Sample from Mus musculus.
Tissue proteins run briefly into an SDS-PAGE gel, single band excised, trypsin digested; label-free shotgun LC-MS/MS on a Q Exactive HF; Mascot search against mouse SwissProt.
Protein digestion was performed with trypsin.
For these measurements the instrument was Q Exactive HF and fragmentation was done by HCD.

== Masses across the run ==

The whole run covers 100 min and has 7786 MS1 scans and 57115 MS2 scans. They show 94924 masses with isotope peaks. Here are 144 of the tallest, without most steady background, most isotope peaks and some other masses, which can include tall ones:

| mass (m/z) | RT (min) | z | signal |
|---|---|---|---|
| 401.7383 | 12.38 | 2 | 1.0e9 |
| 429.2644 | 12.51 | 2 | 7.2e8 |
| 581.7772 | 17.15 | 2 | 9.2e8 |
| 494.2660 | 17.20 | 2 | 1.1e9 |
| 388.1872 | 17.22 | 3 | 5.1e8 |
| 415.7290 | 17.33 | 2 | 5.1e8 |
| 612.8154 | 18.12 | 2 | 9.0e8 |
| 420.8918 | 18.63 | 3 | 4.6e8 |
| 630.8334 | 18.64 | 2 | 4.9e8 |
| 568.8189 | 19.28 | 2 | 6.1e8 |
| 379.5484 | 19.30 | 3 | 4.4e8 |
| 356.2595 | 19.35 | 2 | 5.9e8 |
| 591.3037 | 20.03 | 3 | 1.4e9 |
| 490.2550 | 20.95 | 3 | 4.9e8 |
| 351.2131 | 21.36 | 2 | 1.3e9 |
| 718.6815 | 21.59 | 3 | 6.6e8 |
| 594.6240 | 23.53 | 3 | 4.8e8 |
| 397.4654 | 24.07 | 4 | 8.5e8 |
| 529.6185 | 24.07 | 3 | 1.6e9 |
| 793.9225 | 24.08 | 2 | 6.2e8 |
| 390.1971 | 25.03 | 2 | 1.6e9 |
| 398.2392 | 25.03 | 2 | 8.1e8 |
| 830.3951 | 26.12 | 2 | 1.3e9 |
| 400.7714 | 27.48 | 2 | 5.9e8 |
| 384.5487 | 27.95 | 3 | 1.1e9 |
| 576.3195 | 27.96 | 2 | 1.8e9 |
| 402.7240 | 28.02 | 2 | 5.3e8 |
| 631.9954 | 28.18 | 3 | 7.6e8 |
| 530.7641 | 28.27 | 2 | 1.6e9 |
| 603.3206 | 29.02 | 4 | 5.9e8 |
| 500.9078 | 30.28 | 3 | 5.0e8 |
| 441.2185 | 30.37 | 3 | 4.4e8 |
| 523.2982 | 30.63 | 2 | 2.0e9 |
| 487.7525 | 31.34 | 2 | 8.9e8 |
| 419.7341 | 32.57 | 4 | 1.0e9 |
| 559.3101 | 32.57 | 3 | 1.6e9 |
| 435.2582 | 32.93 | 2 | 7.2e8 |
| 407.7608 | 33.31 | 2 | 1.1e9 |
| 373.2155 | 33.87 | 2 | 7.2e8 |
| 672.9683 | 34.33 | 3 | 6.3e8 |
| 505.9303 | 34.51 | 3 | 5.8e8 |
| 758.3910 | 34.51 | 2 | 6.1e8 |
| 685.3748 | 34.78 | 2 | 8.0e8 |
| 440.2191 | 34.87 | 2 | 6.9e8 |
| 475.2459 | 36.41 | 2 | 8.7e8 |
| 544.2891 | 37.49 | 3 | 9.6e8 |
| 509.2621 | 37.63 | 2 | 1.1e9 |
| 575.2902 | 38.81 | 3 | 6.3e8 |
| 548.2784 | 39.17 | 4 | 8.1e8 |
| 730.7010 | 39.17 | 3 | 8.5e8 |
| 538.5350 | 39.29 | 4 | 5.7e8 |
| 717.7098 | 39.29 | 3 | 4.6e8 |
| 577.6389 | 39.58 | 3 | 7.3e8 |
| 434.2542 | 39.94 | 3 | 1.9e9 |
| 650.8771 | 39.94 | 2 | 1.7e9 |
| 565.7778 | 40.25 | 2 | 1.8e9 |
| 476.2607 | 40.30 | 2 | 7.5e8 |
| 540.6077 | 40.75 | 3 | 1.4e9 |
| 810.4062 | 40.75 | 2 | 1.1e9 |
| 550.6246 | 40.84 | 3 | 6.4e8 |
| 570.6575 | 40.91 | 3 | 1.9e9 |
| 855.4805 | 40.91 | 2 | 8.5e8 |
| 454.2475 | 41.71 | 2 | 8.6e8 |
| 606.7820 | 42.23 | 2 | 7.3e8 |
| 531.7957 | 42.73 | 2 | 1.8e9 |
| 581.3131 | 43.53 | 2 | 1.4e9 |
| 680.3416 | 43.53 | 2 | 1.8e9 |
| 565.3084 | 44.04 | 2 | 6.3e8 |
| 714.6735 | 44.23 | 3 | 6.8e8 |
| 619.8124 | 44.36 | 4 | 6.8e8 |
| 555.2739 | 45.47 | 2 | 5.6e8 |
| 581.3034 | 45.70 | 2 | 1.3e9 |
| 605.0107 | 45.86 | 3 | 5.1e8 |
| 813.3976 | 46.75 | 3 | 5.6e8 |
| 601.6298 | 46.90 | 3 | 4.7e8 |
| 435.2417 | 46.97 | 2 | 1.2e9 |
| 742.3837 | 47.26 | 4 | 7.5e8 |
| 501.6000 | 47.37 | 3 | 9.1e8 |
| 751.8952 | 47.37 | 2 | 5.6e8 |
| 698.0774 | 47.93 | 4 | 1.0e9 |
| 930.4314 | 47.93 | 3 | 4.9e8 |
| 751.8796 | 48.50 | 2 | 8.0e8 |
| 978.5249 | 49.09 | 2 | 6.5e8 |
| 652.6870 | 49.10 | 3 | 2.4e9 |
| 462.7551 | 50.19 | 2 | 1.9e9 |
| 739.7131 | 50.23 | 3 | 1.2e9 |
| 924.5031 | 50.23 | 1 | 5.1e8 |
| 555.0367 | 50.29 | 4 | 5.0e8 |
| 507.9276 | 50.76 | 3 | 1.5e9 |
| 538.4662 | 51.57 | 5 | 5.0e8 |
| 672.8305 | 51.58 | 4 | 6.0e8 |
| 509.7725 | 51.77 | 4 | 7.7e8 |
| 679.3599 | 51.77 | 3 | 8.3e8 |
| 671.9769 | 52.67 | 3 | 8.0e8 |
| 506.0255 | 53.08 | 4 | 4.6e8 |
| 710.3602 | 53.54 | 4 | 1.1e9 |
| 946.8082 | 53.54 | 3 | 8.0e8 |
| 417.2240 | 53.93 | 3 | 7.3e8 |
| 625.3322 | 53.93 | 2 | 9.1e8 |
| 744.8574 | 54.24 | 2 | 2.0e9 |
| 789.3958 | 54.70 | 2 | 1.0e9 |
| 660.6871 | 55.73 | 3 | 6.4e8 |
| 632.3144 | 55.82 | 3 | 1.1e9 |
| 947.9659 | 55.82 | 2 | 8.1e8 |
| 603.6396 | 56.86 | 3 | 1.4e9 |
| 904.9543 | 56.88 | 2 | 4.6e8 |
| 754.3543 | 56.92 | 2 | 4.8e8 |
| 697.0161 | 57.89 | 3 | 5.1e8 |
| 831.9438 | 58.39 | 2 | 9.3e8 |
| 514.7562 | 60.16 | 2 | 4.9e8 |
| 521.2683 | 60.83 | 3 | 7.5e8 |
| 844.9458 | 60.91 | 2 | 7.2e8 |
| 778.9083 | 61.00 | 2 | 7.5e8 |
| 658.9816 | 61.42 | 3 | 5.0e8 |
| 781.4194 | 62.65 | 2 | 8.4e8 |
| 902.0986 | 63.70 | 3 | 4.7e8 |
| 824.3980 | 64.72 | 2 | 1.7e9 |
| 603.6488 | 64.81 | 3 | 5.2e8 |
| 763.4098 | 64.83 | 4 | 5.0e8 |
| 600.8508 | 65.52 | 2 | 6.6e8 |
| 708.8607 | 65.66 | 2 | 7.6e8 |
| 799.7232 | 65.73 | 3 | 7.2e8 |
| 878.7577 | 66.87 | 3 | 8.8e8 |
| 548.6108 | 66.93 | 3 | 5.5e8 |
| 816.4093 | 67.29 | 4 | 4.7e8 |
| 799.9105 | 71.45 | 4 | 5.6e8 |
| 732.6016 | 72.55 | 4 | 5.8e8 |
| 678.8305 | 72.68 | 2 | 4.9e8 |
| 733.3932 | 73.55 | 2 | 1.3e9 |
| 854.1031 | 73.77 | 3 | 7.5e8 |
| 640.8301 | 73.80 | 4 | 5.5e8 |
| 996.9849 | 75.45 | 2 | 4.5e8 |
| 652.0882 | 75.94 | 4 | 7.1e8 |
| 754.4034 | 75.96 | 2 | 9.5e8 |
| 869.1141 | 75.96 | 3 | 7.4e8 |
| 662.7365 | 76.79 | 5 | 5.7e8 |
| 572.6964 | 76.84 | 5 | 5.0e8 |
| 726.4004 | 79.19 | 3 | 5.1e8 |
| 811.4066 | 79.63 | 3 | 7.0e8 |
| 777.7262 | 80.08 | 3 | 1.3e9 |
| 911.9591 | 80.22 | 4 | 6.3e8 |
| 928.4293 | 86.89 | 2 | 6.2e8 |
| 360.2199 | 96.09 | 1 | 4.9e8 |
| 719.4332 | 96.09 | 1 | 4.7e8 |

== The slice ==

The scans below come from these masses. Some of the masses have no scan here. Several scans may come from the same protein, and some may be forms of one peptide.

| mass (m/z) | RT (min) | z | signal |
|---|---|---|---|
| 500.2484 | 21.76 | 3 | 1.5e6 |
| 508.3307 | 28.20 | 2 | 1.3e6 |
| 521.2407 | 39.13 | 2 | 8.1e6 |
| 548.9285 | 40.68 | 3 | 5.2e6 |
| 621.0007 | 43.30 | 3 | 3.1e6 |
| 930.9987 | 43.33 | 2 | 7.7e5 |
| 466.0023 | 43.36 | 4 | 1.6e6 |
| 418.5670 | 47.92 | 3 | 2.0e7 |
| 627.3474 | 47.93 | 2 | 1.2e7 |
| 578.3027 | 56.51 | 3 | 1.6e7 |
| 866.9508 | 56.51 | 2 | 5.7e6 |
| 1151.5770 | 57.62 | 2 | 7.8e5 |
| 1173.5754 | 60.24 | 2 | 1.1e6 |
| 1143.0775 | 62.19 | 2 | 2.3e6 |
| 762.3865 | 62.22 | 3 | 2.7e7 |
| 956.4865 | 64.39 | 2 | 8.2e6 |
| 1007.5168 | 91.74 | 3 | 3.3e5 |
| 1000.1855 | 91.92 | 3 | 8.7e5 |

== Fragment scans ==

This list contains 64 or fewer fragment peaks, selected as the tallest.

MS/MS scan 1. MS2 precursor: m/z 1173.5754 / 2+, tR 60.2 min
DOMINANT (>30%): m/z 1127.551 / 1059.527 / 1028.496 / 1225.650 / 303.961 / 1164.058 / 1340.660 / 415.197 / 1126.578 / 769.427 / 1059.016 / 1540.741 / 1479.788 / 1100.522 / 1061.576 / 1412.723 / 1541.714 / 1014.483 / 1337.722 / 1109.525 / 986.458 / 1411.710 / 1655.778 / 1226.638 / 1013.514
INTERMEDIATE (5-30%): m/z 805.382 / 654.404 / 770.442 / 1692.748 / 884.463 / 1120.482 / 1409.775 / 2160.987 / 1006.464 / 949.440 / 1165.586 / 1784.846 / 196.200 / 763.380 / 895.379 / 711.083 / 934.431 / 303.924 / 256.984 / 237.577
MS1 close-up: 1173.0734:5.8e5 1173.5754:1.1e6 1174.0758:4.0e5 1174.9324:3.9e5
Annotated peaks:
m/z 415.197: b3
m/z 654.404: y5
m/z 769.427: y6
m/z 805.382: b6
m/z 884.463: y7
m/z 934.431: b7
m/z 1013.514: y8
m/z 1059.016: y17^2+
m/z 1059.527: y17^2+ isotope
m/z 1120.482: b9
m/z 1126.578: y9
m/z 1164.058: p-H2O^2+
m/z 1225.650: y10
m/z 1340.660: y11
m/z 1411.710: y12
m/z 1412.723: y12 isotope
m/z 1540.741: y13
m/z 1655.778: y14
Match: IDWFKDEADVLEDDRTHIK with an M+1 precursor - 0.99
From: Titin (Ttn, A2ASS6)

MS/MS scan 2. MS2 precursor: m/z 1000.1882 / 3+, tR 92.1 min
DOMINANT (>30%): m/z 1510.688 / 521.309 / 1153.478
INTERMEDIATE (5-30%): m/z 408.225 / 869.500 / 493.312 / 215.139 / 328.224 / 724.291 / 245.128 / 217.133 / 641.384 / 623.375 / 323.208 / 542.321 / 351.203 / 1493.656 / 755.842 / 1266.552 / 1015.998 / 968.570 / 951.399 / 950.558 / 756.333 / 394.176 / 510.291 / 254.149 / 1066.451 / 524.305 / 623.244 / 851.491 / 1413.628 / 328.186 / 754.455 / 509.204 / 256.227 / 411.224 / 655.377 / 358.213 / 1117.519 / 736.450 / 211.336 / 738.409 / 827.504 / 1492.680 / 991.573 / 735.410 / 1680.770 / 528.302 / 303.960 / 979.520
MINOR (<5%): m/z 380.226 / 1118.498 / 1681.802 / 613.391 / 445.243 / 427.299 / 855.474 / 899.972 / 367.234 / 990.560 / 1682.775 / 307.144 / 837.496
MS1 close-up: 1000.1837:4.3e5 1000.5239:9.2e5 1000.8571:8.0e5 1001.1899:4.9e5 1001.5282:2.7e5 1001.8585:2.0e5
Annotated peaks:
m/z 215.139: b2
m/z 217.133: int PF-CO
m/z 245.128: int PF
m/z 254.149: int VPG
m/z 307.144: y2
m/z 328.186: int IVD
m/z 328.224: b3
m/z 351.203: int VPGP
m/z 358.213: int IPF
m/z 367.234: int PVGI
m/z 394.176: y3
m/z 408.225: int PGPVG
m/z 427.299: b4
m/z 445.243: int PFLS
m/z 509.204: y4
m/z 521.309: int PGPVGI
m/z 524.305: b5-H2O
m/z 542.321: b5
m/z 613.391: a6
m/z 623.244: y5
m/z 623.375: b6-H2O
m/z 641.384: b6
m/z 724.291: y6
m/z 736.450: b7-H2O
m/z 755.842: y13^2+
m/z 851.491: b8-H2O
m/z 869.500: b8
m/z 950.558: b9-H2O
m/z 968.570: b9
m/z 1015.998: y19^2+
m/z 1066.451: y9
m/z 1153.478: y10
m/z 1266.552: y11
m/z 1413.628: y12
m/z 1492.680: y13-H2O
m/z 1493.656: y13-NH3
m/z 1510.688: y13
m/z 1680.770: y15
Match: TIIVDVLDVPGPVGIPFLSDNLTNDSC[Carbamidomethyl]K - 0.99
From: Titin (Ttn, A2ASS6)

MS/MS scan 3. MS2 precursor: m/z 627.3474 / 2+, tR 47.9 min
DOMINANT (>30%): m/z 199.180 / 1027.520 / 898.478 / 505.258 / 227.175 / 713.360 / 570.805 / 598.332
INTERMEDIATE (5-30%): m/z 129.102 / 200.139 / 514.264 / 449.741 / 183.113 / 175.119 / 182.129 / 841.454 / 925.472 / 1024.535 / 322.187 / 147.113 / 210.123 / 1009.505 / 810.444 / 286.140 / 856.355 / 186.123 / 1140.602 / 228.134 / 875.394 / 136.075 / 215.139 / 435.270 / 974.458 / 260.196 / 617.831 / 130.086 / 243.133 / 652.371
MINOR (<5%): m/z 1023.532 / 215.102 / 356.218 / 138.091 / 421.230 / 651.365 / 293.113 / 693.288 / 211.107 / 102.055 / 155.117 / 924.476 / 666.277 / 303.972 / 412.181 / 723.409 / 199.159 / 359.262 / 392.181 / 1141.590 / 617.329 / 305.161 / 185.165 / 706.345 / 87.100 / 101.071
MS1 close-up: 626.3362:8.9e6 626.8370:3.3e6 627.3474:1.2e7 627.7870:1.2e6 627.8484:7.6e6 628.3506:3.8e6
Annotated peaks:
m/z 102.055: imm E
m/z 136.075: imm Y
m/z 175.119: y1
m/z 186.123: int GK
m/z 199.180: a2
m/z 215.139: int LE-CO
m/z 227.175: b2
m/z 243.133: int LE
m/z 305.161: y2-NH3
m/z 322.187: y2
m/z 356.218: b3
m/z 392.181: int DYI
m/z 421.230: y6^2+
m/z 435.270: y3
m/z 449.741: y7^2+
m/z 505.258: y8-H2O^2+
m/z 514.264: y8^2+
m/z 570.805: y9^2+
m/z 598.332: y4
m/z 713.360: y5
m/z 841.454: y6
m/z 898.478: y7
m/z 1009.505: y8-H2O
m/z 1027.520: y8
m/z 1140.602: y9
Match: LLEGKDYIFR - 0.99
From: Titin (Ttn, A2ASS6)

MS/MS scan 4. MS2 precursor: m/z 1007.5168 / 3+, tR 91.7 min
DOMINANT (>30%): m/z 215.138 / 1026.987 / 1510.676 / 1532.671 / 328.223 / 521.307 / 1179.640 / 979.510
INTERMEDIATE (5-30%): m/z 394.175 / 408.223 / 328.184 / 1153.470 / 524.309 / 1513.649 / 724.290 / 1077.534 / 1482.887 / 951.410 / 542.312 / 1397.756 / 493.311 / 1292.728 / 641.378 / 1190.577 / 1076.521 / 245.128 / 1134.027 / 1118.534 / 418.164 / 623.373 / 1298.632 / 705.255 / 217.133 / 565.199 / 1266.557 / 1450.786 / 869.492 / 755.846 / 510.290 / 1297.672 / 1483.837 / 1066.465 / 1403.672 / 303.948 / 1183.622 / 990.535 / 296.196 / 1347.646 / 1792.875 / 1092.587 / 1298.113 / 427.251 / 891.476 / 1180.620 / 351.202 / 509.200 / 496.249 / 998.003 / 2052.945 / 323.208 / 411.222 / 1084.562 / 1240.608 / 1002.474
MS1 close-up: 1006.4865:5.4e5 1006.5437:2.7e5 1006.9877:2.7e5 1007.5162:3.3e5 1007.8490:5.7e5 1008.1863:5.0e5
Annotated peaks: no ion series assigned
Match: unknown

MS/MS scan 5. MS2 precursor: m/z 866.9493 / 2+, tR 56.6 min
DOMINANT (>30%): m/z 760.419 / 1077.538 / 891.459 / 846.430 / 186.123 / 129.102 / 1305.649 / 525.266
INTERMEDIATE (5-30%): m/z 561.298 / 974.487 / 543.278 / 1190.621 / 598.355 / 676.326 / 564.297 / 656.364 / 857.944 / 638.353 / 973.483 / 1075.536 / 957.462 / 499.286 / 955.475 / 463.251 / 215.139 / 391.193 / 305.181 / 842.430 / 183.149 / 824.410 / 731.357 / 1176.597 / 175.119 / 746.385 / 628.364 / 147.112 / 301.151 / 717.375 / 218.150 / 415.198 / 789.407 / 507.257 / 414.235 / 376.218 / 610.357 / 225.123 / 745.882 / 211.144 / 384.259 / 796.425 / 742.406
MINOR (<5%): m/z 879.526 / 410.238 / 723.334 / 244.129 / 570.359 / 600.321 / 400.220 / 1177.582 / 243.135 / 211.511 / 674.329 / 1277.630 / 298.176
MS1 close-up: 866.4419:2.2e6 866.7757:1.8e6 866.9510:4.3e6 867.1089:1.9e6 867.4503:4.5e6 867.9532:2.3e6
Annotated peaks:
m/z 129.102: y1-H2O
m/z 147.112: y1
m/z 186.123: int GK
m/z 215.139: a2
m/z 218.150: y2
m/z 225.123: b2-H2O
m/z 243.135: b2
m/z 244.129: int KD
m/z 298.176: int PVT
m/z 301.151: int GKD
m/z 305.181: y3
m/z 376.218: y4
m/z 410.238: b4-H2O
m/z 414.235: int LGKD
m/z 415.198: int DIW
m/z 463.251: y5
m/z 525.266: b5-H2O
m/z 543.278: b5
m/z 564.297: y6
m/z 628.364: a6
m/z 638.353: b6-H2O
m/z 656.364: b6
m/z 717.375: y13^2+
m/z 742.406: y8-H2O
m/z 745.882: y14^2+
m/z 746.385: y14^2+ isotope
m/z 760.419: y8
m/z 857.944: p-H2O^2+
m/z 891.459: y9
m/z 955.475: b8-H2O
m/z 973.483: b8
m/z 1077.538: y10
m/z 1190.621: y11
m/z 1305.649: y12
Match: ELGKDIWMPVTSASAK - 0.99
From: Titin (Ttn, A2ASS6)

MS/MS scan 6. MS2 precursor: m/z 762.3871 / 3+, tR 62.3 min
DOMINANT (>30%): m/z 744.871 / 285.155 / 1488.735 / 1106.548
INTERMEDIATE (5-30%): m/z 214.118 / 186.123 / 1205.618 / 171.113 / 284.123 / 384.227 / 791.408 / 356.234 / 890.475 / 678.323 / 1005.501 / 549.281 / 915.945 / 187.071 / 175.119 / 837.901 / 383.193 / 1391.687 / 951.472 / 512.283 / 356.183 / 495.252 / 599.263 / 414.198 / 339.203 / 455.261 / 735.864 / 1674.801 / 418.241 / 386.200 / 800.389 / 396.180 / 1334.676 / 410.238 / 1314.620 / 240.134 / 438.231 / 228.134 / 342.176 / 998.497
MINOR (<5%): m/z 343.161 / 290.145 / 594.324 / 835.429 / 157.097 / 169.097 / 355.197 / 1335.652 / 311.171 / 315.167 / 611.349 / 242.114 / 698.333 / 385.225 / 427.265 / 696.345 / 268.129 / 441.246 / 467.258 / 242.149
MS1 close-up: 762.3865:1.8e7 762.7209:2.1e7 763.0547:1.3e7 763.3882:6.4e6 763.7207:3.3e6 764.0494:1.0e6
Annotated peaks:
m/z 157.097: int GV
m/z 171.113: b2
m/z 175.119: y1
m/z 186.123: int VN-CO
m/z 187.071: int GE
m/z 214.118: int VN
m/z 228.134: int VAG
m/z 268.129: b3-NH3
m/z 284.123: int GEP
m/z 285.155: b3
m/z 290.145: y2
m/z 342.176: int NVAG
m/z 343.161: int GVGE
m/z 383.193: int VGEP
m/z 384.227: b4
m/z 418.241: y3
m/z 427.265: a5
m/z 438.231: b5-NH3
m/z 455.261: b5
m/z 495.252: b6-NH3
m/z 512.283: b6
m/z 549.281: y4
m/z 594.324: b7-NH3
m/z 599.263: int PGEVTD
m/z 611.349: b7
m/z 678.323: y5
m/z 696.345: y12^2+
m/z 735.864: y13-H2O^2+
m/z 744.871: y13^2+
m/z 791.408: y6
m/z 800.389: y14-H2O^2+
m/z 837.901: y15^2+
m/z 890.475: y7
m/z 915.945: y17^2+
m/z 998.497: b20^2+
m/z 1005.501: y8
m/z 1106.548: y9
m/z 1205.618: y10
m/z 1391.687: y12
m/z 1488.735: y13
m/z 1674.801: y15
Match: AVNVAGVGEPGEVTDVIEMKDR - 0.99
From: Titin (Ttn, A2ASS6)

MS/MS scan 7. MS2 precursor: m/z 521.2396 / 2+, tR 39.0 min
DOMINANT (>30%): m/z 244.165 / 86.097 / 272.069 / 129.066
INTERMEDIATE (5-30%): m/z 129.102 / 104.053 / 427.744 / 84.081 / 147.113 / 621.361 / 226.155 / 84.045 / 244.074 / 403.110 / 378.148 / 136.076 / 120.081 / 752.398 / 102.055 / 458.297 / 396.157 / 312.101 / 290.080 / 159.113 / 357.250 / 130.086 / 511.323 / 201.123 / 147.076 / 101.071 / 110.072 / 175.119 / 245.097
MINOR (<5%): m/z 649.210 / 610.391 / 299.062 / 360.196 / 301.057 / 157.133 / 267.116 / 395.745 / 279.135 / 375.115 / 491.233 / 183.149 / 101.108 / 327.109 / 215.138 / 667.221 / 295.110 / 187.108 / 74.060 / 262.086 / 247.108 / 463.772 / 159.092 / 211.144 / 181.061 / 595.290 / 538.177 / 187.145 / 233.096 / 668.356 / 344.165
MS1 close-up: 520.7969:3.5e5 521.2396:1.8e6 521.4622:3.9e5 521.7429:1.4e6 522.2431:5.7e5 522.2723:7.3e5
Annotated peaks:
m/z 74.060: imm T
m/z 84.045: imm E-H2O
m/z 84.081: imm K-NH3
m/z 86.097: imm L/I
m/z 101.108: imm K
m/z 102.055: a1
m/z 104.053: imm M
m/z 129.102: y1-H2O
m/z 130.086: y1-NH3
m/z 136.076: imm Y
m/z 147.113: y1
m/z 183.149: int IP-CO
m/z 187.145: int TI-CO
m/z 211.144: int IP
m/z 215.138: int TI
m/z 226.155: y2-H2O
m/z 244.165: y2
m/z 262.086: a2
m/z 267.116: int MY-CO
m/z 272.069: b2-H2O
m/z 290.080: b2
m/z 295.110: int MY
m/z 357.250: y3
m/z 378.148: int MYT-H2O
m/z 396.157: int MYT
m/z 403.110: b3-H2O
m/z 458.297: y4
m/z 621.361: y5
m/z 667.221: b5-H2O
m/z 752.398: y6
Match: EC[Carbamidomethyl]MYTIPK - 0.99
From: Titin (Ttn, A2ASS6)

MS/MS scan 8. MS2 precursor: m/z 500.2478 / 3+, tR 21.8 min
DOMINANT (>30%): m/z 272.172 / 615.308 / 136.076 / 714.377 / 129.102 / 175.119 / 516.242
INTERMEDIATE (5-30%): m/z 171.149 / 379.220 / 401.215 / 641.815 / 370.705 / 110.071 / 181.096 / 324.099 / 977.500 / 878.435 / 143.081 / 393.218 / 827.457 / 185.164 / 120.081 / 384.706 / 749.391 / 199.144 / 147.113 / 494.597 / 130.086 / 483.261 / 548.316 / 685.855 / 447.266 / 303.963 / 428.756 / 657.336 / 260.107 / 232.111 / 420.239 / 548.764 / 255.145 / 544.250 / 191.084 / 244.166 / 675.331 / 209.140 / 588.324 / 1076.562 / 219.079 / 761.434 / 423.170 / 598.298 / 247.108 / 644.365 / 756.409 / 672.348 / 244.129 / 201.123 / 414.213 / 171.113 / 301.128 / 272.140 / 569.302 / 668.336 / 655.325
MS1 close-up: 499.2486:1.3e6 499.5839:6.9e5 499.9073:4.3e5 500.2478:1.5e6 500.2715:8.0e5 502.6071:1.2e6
Annotated peaks:
m/z 129.102: y1-H2O
m/z 130.086: y1-NH3
m/z 136.076: imm Y
m/z 147.113: y1
m/z 324.099: b2
m/z 423.170: b3
m/z 447.266: y4
m/z 548.316: y5
m/z 588.324: y11^2+
m/z 668.336: y12^2+
m/z 749.391: y7
m/z 878.435: y8
m/z 977.500: y9
m/z 1076.562: y10
Match: YC[Carbamidomethyl]VVVENSTGSRK - 0.99
From: Titin (Ttn, A2ASS6)
Another precursor seems to contribute: KDKYHLVVDEPR [z=3] - y1 175.119, b2 244.129, y2 272.172, y3 401.215, y4 516.242, y5 615.308, b5 672.348, y6 714.377, y7 827.457

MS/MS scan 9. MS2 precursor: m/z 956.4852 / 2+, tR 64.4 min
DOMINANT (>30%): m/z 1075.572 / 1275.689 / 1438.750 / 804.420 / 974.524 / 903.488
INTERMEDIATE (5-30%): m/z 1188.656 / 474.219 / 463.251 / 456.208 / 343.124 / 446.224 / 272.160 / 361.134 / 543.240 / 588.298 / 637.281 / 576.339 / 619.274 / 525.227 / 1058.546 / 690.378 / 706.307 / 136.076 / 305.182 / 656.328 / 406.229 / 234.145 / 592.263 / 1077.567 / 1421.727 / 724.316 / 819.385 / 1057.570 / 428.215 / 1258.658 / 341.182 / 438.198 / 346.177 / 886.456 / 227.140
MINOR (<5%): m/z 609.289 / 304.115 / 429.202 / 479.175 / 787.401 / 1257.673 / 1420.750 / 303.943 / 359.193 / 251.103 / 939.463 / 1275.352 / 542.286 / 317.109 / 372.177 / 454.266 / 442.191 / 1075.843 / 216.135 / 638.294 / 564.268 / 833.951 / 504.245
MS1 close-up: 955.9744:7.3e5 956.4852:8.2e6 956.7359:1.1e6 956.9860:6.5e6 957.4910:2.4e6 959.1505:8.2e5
Annotated peaks:
m/z 136.076: imm Y
m/z 216.135: y2-H2O
m/z 234.145: y2
m/z 251.103: int YS
m/z 272.160: int TGL
m/z 304.115: b3
m/z 305.182: y3
m/z 343.124: b4-H2O
m/z 361.134: b4
m/z 406.229: y4
m/z 446.224: y5-NH3
m/z 456.208: b5-H2O
m/z 463.251: y5
m/z 474.219: b5
m/z 576.339: y6
m/z 609.289: a6
m/z 619.274: b6-H2O
m/z 637.281: b6
m/z 690.378: y7
m/z 706.307: b7-H2O
m/z 724.316: b7
m/z 804.420: y8
m/z 819.385: b8-H2O
m/z 886.456: y9-NH3
m/z 903.488: y9
m/z 974.524: y10
m/z 1057.570: y11-H2O
m/z 1058.546: y11-NH3
m/z 1075.572: y11
m/z 1188.656: y12
m/z 1257.673: y13-H2O
m/z 1258.658: y13-NH3
m/z 1275.689: y13
m/z 1420.750: y14-H2O
m/z 1421.727: y14-NH3
m/z 1438.750: y14
Match: SDTGLYSITAVNNLGTASK - 0.99
From: Titin (Ttn, A2ASS6)

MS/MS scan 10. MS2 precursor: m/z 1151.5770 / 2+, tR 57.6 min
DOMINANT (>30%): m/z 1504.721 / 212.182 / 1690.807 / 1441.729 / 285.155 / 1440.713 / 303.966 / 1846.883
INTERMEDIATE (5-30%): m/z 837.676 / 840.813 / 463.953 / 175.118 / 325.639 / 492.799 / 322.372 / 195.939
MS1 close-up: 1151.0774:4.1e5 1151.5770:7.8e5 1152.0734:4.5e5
Annotated peaks:
m/z 175.118: y1
m/z 285.155: b3
m/z 1504.721: y13
m/z 1690.807: y15
m/z 1846.883: y17
Match: AVNVAGVGEPGEVTDVIEM[Oxidation]KDR with an M+1 precursor - 0.30; else AVNVAGVGEP[Oxidation]GEVTDVIEMKDR with an M+1 precursor - 0.30; else other - 0.40
The doubt is over which residue is modified.
From: Titin (Ttn, A2ASS6), if the peptide is right

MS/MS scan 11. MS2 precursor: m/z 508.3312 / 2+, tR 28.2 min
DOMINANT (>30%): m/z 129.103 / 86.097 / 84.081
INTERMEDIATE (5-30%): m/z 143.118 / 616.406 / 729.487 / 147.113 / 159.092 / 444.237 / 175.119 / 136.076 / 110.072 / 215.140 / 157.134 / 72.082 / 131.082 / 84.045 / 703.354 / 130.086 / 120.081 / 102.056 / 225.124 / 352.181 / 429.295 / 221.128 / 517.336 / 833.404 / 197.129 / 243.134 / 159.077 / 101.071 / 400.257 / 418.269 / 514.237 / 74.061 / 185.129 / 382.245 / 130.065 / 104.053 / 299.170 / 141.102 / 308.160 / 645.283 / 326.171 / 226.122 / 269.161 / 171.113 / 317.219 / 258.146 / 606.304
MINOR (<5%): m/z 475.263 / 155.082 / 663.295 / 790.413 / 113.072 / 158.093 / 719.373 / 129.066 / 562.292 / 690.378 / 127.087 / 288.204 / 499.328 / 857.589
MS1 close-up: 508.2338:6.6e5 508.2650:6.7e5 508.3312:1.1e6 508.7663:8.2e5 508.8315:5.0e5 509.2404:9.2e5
Annotated peaks:
m/z 72.082: imm V
m/z 74.061: imm T
m/z 84.081: imm K-NH3
m/z 86.097: imm L/I
m/z 129.103: y1-H2O
m/z 130.086: y1-NH3
m/z 131.082: a2
m/z 147.113: y1
m/z 159.077: b2
m/z 258.146: int VTG
m/z 269.161: b3-H2O
m/z 317.219: y3
m/z 382.245: b4-H2O
m/z 400.257: b4
m/z 418.269: y4
m/z 429.295: y8^2+
m/z 499.328: b5
m/z 517.336: y5
m/z 616.406: y6
m/z 729.487: y7
m/z 857.589: y8
Match: GTKLVVTGLK - 0.99
From: Titin (Ttn, A2ASS6)

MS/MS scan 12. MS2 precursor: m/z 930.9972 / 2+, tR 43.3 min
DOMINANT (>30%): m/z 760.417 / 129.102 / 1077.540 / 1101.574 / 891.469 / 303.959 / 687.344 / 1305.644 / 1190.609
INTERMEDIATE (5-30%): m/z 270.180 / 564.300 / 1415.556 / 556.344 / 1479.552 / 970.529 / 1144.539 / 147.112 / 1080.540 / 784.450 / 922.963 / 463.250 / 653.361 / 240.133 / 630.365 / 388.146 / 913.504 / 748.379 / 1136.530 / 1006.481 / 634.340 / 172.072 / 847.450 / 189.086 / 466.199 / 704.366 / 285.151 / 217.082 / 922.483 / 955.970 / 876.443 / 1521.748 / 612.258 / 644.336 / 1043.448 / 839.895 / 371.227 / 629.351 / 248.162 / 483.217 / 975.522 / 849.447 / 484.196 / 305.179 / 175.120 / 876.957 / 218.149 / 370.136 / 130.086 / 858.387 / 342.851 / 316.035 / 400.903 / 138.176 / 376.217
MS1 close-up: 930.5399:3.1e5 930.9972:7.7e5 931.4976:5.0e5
Relative to scan 5, the neutral mass is about 128.10 Da heavier. Recurring here: that scan's y4, y5, y6, y8, y9, y10, y11 and y12. Moved by the same mass: that scan's b2 to 371.227 (b3 here), b6 to 784.450 (b7 here), b8 to 1101.574 (b9 here).
Annotated peaks:
m/z 129.102: y1-H2O
m/z 130.086: y1-NH3
m/z 147.112: y1
m/z 189.086: int TS
m/z 218.149: y2
m/z 240.133: b2-H2O
m/z 305.179: y3
m/z 371.227: b3
m/z 376.217: y4
m/z 463.250: y5
m/z 556.344: b5
m/z 564.300: y6
m/z 653.361: b6-H2O
m/z 760.417: y8
m/z 784.450: b7
m/z 891.469: y9
m/z 922.483: p-NH3^2+
m/z 970.529: b8
m/z 1077.540: y10
m/z 1101.574: b9
m/z 1190.609: y11
m/z 1305.644: y12
Match: KELGKDIWMPVTSASAK - 0.99
From: Titin (Ttn, A2ASS6)

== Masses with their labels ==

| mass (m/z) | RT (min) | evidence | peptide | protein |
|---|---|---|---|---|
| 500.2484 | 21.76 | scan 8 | YC[Carbamidomethyl]VVVENSTGSRK | Ttn |
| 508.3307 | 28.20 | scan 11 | GTKLVVTGLK | Ttn |
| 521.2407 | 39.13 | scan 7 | EC[Carbamidomethyl]MYTIPK | Ttn |
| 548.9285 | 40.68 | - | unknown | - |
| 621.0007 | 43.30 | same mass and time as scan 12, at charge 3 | KELGKDIWMPVTSASAK | Ttn |
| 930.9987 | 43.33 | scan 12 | KELGKDIWMPVTSASAK | Ttn |
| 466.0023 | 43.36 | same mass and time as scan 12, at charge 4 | KELGKDIWMPVTSASAK | Ttn |
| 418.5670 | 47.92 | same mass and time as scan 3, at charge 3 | LLEGKDYIFR | Ttn |
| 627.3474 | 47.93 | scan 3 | LLEGKDYIFR | Ttn |
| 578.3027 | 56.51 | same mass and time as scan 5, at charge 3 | ELGKDIWMPVTSASAK | Ttn |
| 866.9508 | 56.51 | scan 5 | ELGKDIWMPVTSASAK | Ttn |
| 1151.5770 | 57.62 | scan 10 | AVNVAGVGEPGEVTDVIEM[Oxidation]KDR with an M+1 precursor (only a guess) | Ttn, if the peptide is right |
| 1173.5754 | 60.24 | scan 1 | IDWFKDEADVLEDDRTHIK with an M+1 precursor | Ttn |
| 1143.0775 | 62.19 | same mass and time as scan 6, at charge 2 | AVNVAGVGEPGEVTDVIEMKDR | Ttn |
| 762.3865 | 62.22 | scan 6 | AVNVAGVGEPGEVTDVIEMKDR | Ttn |
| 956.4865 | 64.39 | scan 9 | SDTGLYSITAVNNLGTASK | Ttn |
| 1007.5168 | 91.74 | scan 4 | unknown | - |
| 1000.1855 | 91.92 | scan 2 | TIIVDVLDVPGPVGIPFLSDNLTNDSC[Carbamidomethyl]K | Ttn |

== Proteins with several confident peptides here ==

- Scans 1, 2, 3, 5, 6, 7, 8, 9, 11 and 12: 10 peptides of Titin (Ttn, A2ASS6). These scans cover residues 17978-17996, 18062-18069, 18266-18275, 18286-18307, 18396-18423, 18639-18657, 18678-18690, 18741-18757 and 18765-18774 of its 35213 residues. Scan 10 may belong here too.